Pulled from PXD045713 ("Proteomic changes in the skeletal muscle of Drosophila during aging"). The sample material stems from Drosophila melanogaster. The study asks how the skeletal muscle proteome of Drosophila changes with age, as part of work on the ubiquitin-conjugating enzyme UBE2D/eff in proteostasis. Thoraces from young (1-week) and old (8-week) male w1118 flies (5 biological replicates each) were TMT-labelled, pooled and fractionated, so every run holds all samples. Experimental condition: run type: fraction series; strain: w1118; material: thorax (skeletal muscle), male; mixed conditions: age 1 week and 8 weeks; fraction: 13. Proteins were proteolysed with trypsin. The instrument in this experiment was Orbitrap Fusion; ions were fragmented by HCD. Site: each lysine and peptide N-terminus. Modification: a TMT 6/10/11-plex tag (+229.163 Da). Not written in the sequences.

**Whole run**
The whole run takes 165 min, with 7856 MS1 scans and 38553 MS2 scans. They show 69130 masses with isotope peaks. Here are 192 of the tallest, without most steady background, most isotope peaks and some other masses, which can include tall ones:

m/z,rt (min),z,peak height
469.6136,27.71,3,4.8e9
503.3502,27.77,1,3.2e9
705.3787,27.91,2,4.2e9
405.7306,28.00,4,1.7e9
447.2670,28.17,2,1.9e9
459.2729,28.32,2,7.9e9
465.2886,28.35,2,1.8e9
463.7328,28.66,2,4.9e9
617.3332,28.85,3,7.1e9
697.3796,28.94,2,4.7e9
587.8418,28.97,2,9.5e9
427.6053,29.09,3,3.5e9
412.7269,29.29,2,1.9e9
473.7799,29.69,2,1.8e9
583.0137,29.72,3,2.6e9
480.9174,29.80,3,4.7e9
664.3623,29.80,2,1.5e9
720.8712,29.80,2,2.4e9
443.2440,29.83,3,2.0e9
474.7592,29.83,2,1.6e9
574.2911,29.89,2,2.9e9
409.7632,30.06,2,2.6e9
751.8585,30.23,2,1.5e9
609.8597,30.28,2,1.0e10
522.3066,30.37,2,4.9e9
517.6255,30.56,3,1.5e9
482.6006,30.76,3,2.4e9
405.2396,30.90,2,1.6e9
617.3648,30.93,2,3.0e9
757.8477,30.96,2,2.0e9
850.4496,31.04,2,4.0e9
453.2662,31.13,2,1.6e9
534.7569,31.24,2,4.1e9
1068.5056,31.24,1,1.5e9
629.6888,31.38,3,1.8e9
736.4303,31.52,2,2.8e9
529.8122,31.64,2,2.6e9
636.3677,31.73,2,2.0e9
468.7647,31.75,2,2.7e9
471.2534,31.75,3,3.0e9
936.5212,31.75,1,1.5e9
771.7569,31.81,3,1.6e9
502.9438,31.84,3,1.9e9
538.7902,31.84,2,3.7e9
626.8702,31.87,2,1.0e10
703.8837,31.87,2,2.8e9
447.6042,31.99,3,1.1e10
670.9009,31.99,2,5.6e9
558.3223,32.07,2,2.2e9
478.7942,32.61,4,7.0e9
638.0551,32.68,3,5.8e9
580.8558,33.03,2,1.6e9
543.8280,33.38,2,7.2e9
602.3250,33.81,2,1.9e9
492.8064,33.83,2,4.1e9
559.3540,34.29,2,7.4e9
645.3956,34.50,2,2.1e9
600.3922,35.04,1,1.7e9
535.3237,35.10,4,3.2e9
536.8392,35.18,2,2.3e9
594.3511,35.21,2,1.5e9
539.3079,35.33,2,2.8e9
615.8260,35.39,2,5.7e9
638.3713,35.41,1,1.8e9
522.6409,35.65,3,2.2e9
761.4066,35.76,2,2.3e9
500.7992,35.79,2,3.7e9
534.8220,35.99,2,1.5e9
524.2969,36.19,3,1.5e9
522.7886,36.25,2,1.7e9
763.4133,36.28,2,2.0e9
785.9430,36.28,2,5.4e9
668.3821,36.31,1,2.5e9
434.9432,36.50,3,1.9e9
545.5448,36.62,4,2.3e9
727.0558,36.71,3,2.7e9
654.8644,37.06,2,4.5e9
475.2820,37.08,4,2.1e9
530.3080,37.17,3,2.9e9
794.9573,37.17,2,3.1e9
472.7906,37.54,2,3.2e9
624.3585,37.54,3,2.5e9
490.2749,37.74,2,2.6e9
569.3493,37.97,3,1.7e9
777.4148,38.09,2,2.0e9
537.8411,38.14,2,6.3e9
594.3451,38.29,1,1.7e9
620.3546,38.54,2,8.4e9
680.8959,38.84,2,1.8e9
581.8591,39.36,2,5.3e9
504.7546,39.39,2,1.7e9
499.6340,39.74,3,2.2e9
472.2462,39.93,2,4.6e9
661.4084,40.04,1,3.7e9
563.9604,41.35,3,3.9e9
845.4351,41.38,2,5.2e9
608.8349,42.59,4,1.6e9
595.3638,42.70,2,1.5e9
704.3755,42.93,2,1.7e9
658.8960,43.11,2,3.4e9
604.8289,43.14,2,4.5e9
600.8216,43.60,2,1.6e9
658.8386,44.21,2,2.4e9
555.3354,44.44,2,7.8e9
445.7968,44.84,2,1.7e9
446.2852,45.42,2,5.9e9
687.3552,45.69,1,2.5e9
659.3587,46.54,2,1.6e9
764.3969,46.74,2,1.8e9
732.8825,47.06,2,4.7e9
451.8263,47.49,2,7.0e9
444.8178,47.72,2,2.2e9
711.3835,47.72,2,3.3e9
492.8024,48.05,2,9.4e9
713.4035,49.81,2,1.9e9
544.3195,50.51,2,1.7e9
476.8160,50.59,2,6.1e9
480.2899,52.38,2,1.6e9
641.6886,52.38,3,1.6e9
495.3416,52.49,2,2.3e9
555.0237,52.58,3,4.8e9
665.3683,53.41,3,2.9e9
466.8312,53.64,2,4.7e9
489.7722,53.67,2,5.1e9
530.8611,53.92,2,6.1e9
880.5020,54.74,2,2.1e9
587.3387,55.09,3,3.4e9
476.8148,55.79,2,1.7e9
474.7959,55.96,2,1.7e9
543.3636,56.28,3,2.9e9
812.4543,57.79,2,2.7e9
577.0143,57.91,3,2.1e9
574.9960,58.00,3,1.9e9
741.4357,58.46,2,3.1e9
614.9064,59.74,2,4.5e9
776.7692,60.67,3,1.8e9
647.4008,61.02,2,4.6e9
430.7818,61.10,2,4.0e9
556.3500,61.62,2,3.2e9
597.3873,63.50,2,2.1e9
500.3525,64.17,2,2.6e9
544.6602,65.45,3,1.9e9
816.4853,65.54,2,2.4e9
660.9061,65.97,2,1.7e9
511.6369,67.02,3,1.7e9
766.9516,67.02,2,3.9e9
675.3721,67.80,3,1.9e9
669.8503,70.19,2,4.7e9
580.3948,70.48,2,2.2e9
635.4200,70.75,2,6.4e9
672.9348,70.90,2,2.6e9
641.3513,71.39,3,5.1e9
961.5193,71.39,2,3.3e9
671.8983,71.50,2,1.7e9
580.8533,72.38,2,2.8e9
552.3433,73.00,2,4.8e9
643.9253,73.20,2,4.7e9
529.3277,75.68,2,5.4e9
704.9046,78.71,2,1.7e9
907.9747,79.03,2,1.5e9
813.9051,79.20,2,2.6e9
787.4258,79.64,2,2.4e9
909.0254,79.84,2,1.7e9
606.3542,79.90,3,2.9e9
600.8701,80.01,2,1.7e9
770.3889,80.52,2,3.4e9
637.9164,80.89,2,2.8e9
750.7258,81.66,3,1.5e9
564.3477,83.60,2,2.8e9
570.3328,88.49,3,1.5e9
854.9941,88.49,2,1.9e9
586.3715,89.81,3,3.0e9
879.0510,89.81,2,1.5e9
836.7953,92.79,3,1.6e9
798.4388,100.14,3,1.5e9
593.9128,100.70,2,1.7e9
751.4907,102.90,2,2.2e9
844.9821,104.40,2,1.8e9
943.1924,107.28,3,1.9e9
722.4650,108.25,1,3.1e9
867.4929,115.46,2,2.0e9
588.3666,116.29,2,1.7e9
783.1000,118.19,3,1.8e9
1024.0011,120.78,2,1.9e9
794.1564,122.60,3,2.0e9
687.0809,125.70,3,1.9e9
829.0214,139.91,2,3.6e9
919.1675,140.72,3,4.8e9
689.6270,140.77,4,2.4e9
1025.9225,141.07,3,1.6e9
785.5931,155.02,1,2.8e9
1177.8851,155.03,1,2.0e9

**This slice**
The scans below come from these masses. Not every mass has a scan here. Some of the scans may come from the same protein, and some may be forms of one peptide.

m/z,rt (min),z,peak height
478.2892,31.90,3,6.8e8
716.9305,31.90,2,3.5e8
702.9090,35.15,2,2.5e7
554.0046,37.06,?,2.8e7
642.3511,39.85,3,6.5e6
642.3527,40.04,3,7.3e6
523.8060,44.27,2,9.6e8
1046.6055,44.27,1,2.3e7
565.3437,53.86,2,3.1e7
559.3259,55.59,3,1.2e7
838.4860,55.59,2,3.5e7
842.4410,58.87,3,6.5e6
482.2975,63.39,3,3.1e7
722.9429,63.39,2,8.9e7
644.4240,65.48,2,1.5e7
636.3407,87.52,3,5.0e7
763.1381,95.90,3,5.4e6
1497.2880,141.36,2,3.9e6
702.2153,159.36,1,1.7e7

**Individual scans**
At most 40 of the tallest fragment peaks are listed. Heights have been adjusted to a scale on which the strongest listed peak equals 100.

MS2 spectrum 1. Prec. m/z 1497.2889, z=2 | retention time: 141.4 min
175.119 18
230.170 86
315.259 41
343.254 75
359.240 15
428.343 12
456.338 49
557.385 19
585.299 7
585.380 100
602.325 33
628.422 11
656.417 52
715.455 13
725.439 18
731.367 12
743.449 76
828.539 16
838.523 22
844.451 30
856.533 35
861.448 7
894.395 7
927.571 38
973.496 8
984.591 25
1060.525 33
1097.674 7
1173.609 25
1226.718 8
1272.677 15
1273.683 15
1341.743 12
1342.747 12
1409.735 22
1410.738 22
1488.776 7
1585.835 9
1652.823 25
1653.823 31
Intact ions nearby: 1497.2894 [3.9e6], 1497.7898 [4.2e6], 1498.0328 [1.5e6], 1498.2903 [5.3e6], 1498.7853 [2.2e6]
Labelled peaks:
175.119 → y1
359.240 → y3
602.325 → y5
731.367 → y6
844.451 → y7
973.496 → y8
1060.525 → y9
1173.609 → y10
1272.677 → y11
1409.735 → y12
1652.823 → y14
343.254 → b1
456.338 → b2
585.380 → b3
656.417 → b4
743.449 → b5
856.533 → b6
927.571 → b7
984.591 → b8
1097.674 → b9
1226.718 → b10
1341.743 → b11
861.448 → b14++
585.299 → y5-NH3
725.439 → b5-H2O
838.523 → b6-H2O
315.259 → a1
428.343 → a2
557.385 → a3
628.422 → a4
715.455 → a5
828.539 → a6
1488.776 → parent-NH3++
230.170 → intact tag
1273.683 → y11 13C
1342.747 → b11 13C
1410.738 → y12 13C
1653.823 → y14 13C
Best match: LLEASLAGLEDNEHVISELENELAR (confidence 99%)
From: Short stop, isoform H (shot, A1Z9J3)

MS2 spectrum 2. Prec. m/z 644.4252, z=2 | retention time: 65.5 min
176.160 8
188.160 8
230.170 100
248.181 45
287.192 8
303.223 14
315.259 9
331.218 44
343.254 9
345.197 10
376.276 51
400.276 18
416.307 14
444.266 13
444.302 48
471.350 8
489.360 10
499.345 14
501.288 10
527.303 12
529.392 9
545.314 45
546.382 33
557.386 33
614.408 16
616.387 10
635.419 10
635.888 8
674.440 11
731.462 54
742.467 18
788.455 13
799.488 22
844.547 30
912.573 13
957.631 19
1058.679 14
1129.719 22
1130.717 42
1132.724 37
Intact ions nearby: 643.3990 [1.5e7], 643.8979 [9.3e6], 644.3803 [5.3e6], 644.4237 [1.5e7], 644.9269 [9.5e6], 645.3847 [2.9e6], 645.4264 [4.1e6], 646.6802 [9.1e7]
Labelled peaks:
376.276 → y1
489.360 → y2
546.382 → y3
674.440 → y4
731.462 → y5
844.547 → y6
957.631 → y7
331.218 → b1
444.302 → b2
557.386 → b3
614.408 → b4
742.467 → b5
799.488 → b6
912.573 → b7
471.350 → y2-H2O
303.223 → a1
416.307 → a2
529.392 → a3
635.419 → parent-H2O++
230.170 → intact tag
Best match: TLLGQGIK (confidence 99%)
From: AT07420p (Dmel\CG14480, Q7JWU9)

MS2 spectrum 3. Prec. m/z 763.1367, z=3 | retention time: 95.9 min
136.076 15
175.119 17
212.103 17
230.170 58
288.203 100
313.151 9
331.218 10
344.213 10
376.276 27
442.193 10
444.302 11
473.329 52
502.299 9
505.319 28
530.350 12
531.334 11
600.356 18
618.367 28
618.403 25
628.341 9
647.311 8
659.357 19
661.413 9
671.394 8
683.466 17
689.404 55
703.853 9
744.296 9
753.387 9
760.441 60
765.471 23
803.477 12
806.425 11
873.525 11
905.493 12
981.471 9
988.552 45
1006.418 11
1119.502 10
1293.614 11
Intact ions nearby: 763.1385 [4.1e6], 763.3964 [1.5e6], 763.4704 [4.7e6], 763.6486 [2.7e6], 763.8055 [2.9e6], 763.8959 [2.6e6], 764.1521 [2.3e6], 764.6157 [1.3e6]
Labelled peaks:
376.276 → y1
473.329 → y2
683.466 → y4
344.213 → b1
659.357 → b4
806.425 → b5
905.493 → b6
230.170 → intact tag
Best match: NLSDFVITQKPIPK (confidence 99%)
From: Short stop, isoform H (shot, A1Z9J3)

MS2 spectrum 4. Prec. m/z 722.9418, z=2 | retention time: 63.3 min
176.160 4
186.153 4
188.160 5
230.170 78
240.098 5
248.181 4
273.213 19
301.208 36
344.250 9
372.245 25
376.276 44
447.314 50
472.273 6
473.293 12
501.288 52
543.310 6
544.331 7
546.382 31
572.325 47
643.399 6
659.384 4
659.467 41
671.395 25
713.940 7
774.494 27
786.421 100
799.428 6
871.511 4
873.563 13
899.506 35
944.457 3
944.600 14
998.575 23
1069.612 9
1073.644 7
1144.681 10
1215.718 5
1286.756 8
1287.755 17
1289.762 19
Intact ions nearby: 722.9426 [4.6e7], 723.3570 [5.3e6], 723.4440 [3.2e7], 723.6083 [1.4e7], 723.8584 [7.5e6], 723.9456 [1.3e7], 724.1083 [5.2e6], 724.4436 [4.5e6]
Labelled peaks:
376.276 → y1
447.314 → y2
546.382 → y3
659.467 → y4
774.494 → y5
873.563 → y6
944.600 → y7
1073.644 → y8
1144.681 → y9
301.208 → b1
372.245 → b2
501.288 → b3
572.325 → b4
671.395 → b5
786.421 → b6
899.506 → b7
998.575 → b8
1069.612 → b9
273.213 → a1
344.250 → a2
473.293 → a3
544.331 → a4
643.399 → a5
871.511 → a7
713.940 → parent-H2O++
230.170 → intact tag
Best match: AAEAVDIVAK (confidence 99%)
From: GH09241p (CT19169, Q961R9)

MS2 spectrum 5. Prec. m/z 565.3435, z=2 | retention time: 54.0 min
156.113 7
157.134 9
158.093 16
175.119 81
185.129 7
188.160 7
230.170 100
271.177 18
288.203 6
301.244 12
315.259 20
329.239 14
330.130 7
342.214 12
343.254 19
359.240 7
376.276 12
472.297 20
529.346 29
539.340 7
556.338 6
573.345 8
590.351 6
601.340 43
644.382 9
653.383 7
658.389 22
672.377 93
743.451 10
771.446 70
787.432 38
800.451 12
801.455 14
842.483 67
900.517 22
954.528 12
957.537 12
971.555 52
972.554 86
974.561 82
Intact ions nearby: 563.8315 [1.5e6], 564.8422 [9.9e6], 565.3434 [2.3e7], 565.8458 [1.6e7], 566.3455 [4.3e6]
Labelled peaks:
175.119 → y1
288.203 → y2
359.240 → y3
529.346 → y5
658.389 → y6
787.432 → y7
343.254 → b1
472.297 → b2
601.340 → b3
672.377 → b4
771.446 → b5
842.483 → b6
158.093 → y1-NH3
271.177 → y2-NH3
342.214 → y3-NH3
315.259 → a1
573.345 → a3
644.382 → a4
743.451 → a5
556.338 → parent-H2O++
157.134 → int AL-CO
185.129 → int AL
330.130 → int EEA
230.170 → intact tag
Best match: IEEAVALR (confidence 99%)
From: Serine/threonine-protein phosphatase 2B catalytic subunit 1 (CanA1, P48456)

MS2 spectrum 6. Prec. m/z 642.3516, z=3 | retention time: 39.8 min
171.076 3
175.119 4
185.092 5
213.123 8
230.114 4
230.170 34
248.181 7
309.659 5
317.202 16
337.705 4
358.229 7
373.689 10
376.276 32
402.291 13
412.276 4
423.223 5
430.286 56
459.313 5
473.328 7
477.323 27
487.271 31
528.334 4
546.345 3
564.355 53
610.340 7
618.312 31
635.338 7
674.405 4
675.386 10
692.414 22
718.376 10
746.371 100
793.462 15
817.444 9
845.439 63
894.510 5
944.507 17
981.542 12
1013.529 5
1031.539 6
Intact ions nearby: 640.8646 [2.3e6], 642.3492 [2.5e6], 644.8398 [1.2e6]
Labelled peaks:
376.276 → y1
477.323 → y2
564.355 → y3
692.414 → y4
793.462 → y5
894.510 → y6
981.542 → y7
358.229 → b1
487.271 → b2
618.312 → b3
746.371 → b4
845.439 → b5
944.507 → b6
1031.539 → b7
459.313 → y2-H2O
546.345 → y3-H2O
674.405 → y4-H2O
675.386 → y4-NH3
337.705 → y4-H2O++
1013.529 → b7-H2O
718.376 → a4
817.444 → a5
230.114 → int TQ
230.170 → intact tag
Best match: QEMQVVSTTQSTK (confidence 99%)
From: Short stop, isoform H (shot, A1Z9J3)

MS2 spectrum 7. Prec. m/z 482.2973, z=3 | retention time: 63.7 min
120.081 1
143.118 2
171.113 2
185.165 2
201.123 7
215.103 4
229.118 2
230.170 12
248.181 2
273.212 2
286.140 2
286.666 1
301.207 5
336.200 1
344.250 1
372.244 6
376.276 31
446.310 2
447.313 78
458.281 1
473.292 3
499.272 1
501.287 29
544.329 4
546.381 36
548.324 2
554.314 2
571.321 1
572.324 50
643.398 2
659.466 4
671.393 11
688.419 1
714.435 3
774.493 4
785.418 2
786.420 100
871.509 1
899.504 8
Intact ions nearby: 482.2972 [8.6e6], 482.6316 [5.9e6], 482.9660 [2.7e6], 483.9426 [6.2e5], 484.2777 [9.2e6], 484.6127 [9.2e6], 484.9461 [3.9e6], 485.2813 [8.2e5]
The same neutral mass as scan 4, in a different charge state and at about the same time. Recurring here: scan 4's b5, b6, b7, y1, y2, y3, y4 and y5.
Labelled peaks:
376.276 → y1
447.313 → y2
546.381 → y3
659.466 → y4
774.493 → y5
301.207 → b1
372.244 → b2
501.287 → b3
572.324 → b4
671.393 → b5
786.420 → b6
899.504 → b7
554.314 → b4-H2O
273.212 → a1
344.250 → a2
473.292 → a3
544.329 → a4
643.398 → a5
871.509 → a7
143.118 → int AV-CO
171.113 → int AV
201.123 → int DI-CO
215.103 → int VD
229.118 → int DI
286.140 → int AVD
230.170 → intact tag
Best match: AAEAVDIVAK (confidence 99%)
From: GH09241p (CT19169, Q961R9)

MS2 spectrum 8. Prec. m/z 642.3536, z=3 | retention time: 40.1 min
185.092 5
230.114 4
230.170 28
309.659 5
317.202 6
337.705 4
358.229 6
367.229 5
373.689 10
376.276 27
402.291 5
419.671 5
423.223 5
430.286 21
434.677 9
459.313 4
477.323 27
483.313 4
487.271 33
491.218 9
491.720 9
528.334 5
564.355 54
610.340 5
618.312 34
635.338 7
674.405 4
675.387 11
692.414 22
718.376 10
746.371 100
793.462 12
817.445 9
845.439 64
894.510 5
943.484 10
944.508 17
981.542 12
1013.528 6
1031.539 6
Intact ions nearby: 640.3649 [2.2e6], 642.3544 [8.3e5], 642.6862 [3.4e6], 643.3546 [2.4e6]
The same precursor as scan 6 and at about the same time. Recurring here: that scan's b7, y1, y2, y3, y4, y5, y6 and y7.
Labelled peaks:
376.276 → y1
477.323 → y2
564.355 → y3
692.414 → y4
793.462 → y5
894.510 → y6
981.542 → y7
358.229 → b1
487.271 → b2
618.312 → b3
746.371 → b4
845.439 → b5
944.508 → b6
1031.539 → b7
459.313 → y2-H2O
674.405 → y4-H2O
675.387 → y4-NH3
337.705 → y4-H2O++
1013.528 → b7-H2O
718.376 → a4
817.445 → a5
230.114 → int TQ
230.170 → intact tag
Best match: QEMQVVSTTQSTK (confidence 99%)
From: Short stop, isoform H (shot, A1Z9J3)

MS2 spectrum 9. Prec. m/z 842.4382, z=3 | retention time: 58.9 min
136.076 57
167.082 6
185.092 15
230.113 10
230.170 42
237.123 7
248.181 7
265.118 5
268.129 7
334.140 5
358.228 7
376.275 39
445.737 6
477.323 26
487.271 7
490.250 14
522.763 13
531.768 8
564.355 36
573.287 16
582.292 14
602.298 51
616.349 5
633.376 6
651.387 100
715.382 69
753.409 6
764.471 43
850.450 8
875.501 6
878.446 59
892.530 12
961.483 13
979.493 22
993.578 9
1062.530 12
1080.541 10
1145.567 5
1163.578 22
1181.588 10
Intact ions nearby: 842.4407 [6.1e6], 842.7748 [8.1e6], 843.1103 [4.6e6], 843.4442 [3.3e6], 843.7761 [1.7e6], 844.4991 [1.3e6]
Labelled peaks:
376.275 → y1
477.323 → y2
564.355 → y3
651.387 → y4
764.471 → y5
892.530 → y6
993.578 → y7
358.228 → b1
487.271 → b2
602.298 → b3
715.382 → b4
878.446 → b5
979.493 → b6
1080.541 → b7
1181.588 → b8
633.376 → y4-H2O
875.501 → y6-NH3
961.483 → b6-H2O
1062.530 → b7-H2O
1163.578 → b8-H2O
850.450 → a5
230.113 → int TQ
237.123 → int YT-CO
265.118 → int YT
136.076 → imm. Y
230.170 → intact tag
Best match: QEDLYTTTYSTTQISSTK (confidence 99%)
From: Short stop, isoform H (shot, A1Z9J3)

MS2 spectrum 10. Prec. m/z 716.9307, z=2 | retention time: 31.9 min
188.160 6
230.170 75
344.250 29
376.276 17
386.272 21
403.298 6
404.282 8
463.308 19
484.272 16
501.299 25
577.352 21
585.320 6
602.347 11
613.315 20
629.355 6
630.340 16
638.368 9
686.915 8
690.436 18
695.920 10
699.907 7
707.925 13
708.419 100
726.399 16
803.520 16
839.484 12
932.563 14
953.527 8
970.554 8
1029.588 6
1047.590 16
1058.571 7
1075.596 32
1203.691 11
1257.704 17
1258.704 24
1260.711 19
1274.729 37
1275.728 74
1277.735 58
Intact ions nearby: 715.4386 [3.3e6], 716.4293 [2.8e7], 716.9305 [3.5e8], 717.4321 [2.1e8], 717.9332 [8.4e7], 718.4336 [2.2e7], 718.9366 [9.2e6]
Labelled peaks:
376.276 → y1
463.308 → y2
577.352 → y3
690.436 → y4
803.520 → y5
932.563 → y6
1047.590 → y7
386.272 → b1
501.299 → b2
630.340 → b3
970.554 → b6
1029.588 → y7-H2O
484.272 → b2-NH3
613.315 → b3-NH3
726.399 → b4-NH3
839.484 → b5-NH3
953.527 → b6-NH3
602.347 → a3
707.925 → parent-H2O++
708.419 → parent-NH3++
230.170 → intact tag
Best match: RDEILNSK (confidence 99%)
From: Short stop, isoform H (shot, A1Z9J3)

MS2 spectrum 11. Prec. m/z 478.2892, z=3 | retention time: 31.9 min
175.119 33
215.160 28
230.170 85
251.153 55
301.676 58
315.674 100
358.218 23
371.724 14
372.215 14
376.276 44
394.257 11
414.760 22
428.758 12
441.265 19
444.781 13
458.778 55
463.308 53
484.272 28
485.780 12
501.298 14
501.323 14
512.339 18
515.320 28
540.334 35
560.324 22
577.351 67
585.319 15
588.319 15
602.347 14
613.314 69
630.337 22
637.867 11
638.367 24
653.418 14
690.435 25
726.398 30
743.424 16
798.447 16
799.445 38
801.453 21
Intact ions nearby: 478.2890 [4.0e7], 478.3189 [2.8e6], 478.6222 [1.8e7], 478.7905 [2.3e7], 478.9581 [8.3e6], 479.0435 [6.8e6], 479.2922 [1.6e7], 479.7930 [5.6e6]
Same neutral mass as scan 10, in a different charge state and at about the same time. Shared peaks include that scan's b2, b3, y1, y2, y3 and y4.
Labelled peaks:
376.276 → y1
463.308 → y2
577.351 → y3
690.435 → y4
501.298 → b2
251.153 → b2++
630.337 → b3
315.674 → b3++
743.424 → b4
372.215 → b4++
428.758 → b5++
485.780 → b6++
560.324 → y3-NH3
484.272 → b2-NH3
613.314 → b3-NH3
726.398 → b4-NH3
602.347 → a3
230.170 → intact tag
Best match: RDEILNSK (confidence 99%)
From: Short stop, isoform H (shot, A1Z9J3)

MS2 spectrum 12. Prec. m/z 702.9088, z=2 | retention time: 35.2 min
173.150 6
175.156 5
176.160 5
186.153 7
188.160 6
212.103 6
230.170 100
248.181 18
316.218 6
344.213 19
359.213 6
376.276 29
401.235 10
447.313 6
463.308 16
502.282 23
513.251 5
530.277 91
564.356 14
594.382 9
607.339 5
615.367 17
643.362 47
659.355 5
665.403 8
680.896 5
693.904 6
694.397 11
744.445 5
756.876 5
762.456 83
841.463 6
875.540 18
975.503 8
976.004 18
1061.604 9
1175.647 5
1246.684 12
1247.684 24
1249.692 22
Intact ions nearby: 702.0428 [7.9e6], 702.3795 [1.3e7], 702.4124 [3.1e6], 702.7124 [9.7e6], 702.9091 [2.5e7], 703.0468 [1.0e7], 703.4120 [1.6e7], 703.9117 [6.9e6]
Labelled peaks:
376.276 → y1
463.308 → y2
564.356 → y3
665.403 → y4
762.456 → y5
875.540 → y6
1061.604 → y8
344.213 → b1
401.235 → b2
530.277 → b3
643.362 → b4
841.463 → b6
744.445 → y5-H2O
513.251 → b3-NH3
316.218 → a1
502.282 → a3
615.367 → a4
693.904 → parent-H2O++
694.397 → parent-NH3++
230.170 → intact tag
Best match: NGELPTTSK (confidence 99%)
From: AT07420p (Dmel\CG14480, Q7JWU9)

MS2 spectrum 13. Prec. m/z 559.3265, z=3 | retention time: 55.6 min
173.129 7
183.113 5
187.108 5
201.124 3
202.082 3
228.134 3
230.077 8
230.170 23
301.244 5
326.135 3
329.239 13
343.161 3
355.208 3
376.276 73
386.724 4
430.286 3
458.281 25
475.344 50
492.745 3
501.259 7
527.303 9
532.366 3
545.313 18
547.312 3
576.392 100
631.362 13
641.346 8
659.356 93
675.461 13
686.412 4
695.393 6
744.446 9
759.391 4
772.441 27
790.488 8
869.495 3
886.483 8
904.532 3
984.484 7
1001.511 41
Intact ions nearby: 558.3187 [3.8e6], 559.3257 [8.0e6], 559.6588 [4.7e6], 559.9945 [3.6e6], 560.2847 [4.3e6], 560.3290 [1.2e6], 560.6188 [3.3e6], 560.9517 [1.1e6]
Labelled peaks:
376.276 → y1
475.344 → y2
576.392 → y3
675.461 → y4
790.488 → y5
904.532 → y6
329.239 → b1
458.281 → b2
545.313 → b3
659.356 → b4
772.441 → b5
886.483 → b6
1001.511 → b7
527.303 → b3-H2O
641.346 → b4-H2O
984.484 → b7-NH3
301.244 → a1
430.286 → a2
631.362 → a4
744.446 → a5
173.129 → int VT-CO
183.113 → int VT-H2O
201.124 → int VT
202.082 → int SN
228.134 → int NL
230.077 → int ND
343.161 → int LND
230.170 → intact tag
Best match: VESNLNDVTVK (confidence 99%)
From: Short stop, isoform H (shot, A1Z9J3)

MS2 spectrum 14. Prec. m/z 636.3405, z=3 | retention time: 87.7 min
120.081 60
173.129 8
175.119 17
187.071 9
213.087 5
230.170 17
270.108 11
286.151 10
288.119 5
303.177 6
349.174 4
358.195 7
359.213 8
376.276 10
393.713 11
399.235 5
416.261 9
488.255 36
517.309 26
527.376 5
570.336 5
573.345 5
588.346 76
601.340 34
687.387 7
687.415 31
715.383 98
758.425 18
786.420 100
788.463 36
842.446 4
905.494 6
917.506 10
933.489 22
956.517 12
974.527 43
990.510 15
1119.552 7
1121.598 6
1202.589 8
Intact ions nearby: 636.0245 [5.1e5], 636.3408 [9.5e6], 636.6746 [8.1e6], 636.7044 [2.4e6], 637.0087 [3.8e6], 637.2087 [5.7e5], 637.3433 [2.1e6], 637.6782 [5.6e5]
Labelled peaks:
175.119 → y1
303.177 → y2
416.261 → y3
517.309 → y4
588.346 → y5
687.415 → y6
788.463 → y7
917.506 → y8
974.527 → y9
1121.598 → y10
359.213 → b1
488.255 → b2
601.340 → b3
715.383 → b4
786.420 → b5
933.489 → b6
990.510 → b7
1119.552 → b8
286.151 → y2-NH3
399.235 → y3-NH3
570.336 → y5-H2O
956.517 → y9-H2O
1202.589 → b9-H2O
573.345 → a3
687.387 → a4
758.425 → a5
905.494 → a6
187.071 → int GE
270.108 → int GET-H2O
288.119 → int GET
120.081 → imm. F
230.170 → intact tag
Best match: EELNAFGETVATLQR (confidence 99%)
From: Short stop, isoform H (shot, A1Z9J3)

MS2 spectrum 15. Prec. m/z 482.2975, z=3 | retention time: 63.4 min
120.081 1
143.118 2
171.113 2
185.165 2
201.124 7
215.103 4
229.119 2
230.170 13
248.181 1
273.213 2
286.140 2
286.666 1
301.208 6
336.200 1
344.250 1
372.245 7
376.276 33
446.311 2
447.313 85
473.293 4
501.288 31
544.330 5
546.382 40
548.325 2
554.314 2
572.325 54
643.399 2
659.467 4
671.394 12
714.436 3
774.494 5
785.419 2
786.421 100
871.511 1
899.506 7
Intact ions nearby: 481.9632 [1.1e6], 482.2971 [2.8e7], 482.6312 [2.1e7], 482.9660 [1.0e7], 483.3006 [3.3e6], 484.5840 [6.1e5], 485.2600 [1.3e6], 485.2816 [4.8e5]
The same precursor as scan 7 and at about the same time. Recurring here: scan 7's b5, b6, b7, y1, y2, y3, y4 and y5.
Labelled peaks:
376.276 → y1
447.313 → y2
546.382 → y3
659.467 → y4
774.494 → y5
301.208 → b1
372.245 → b2
501.288 → b3
572.325 → b4
671.394 → b5
786.421 → b6
899.506 → b7
554.314 → b4-H2O
273.213 → a1
344.250 → a2
473.293 → a3
544.330 → a4
643.399 → a5
871.511 → a7
143.118 → int AV-CO
171.113 → int AV
201.124 → int DI-CO
215.103 → int VD
229.119 → int DI
286.140 → int AVD
230.170 → intact tag
Best match: AAEAVDIVAK (confidence 99%)
From: GH09241p (CT19169, Q961R9)

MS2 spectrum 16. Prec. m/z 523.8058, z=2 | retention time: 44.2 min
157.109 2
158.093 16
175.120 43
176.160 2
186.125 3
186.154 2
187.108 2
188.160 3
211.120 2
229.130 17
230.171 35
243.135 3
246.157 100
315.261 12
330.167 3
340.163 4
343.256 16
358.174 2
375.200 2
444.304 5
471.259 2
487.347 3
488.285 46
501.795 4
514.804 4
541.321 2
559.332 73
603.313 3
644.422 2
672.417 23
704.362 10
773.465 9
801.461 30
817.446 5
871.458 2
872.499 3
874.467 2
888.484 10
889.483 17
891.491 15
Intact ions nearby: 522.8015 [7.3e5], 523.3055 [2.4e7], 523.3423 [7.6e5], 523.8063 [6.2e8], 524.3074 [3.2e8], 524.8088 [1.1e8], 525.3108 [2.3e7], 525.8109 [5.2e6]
Labelled peaks:
175.120 → y1
246.157 → y2
375.200 → y3
488.285 → y4
603.313 → y5
704.362 → y6
343.256 → b1
444.304 → b2
559.332 → b3
672.417 → b4
801.461 → b5
872.499 → b6
157.109 → y1-H2O
158.093 → y1-NH3
229.130 → y2-NH3
358.174 → y3-NH3
471.259 → y4-NH3
541.321 → b3-H2O
315.261 → a1
644.422 → a4
773.465 → a5
514.804 → parent-H2O++
243.135 → int LE
330.167 → int TDL
230.171 → intact tag
Best match: LTDLEAR (confidence 99%)
From: a variant or close relative of Short stop, isoform H (shot, A1Z9J3)

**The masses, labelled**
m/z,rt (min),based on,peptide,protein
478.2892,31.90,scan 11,RDEILNSK,shot
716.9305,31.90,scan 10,RDEILNSK,shot
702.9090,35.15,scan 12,NGELPTTSK,AT07420p (Q7JWU9)
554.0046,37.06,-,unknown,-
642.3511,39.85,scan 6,QEMQVVSTTQSTK,shot
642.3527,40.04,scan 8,QEMQVVSTTQSTK,shot
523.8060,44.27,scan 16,LTDLEAR,a variant or close relative of shot
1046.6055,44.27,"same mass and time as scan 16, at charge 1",LTDLEAR,a variant or close relative of shot
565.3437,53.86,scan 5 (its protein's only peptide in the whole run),IEEAVALR,CanA1 (rests on one peptide)
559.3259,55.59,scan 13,VESNLNDVTVK,shot
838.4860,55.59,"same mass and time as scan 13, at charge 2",VESNLNDVTVK,shot
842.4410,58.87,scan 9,QEDLYTTTYSTTQISSTK,shot
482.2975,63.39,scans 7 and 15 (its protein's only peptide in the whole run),AAEAVDIVAK,GH09241p (Q961R9) (rests on one peptide)
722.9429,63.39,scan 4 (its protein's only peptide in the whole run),AAEAVDIVAK,GH09241p (Q961R9) (rests on one peptide)
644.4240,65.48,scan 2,TLLGQGIK,AT07420p (Q7JWU9)
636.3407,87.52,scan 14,EELNAFGETVATLQR,shot
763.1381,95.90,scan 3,NLSDFVITQKPIPK,shot
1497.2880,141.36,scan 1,LLEASLAGLEDNEHVISELENELAR,shot
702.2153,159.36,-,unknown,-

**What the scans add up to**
- Scans 1, 3, 6, 8, 9, 10, 11, 13, 14 and 16: 8 peptides of Short stop, isoform H (shot, A1Z9J3) or of its close relatives.
- Scans 2 and 12: 2 peptides of AT07420p (Dmel\CG14480, Q7JWU9). These scans cover residues 143-150 and 153-161 of its 249 residues.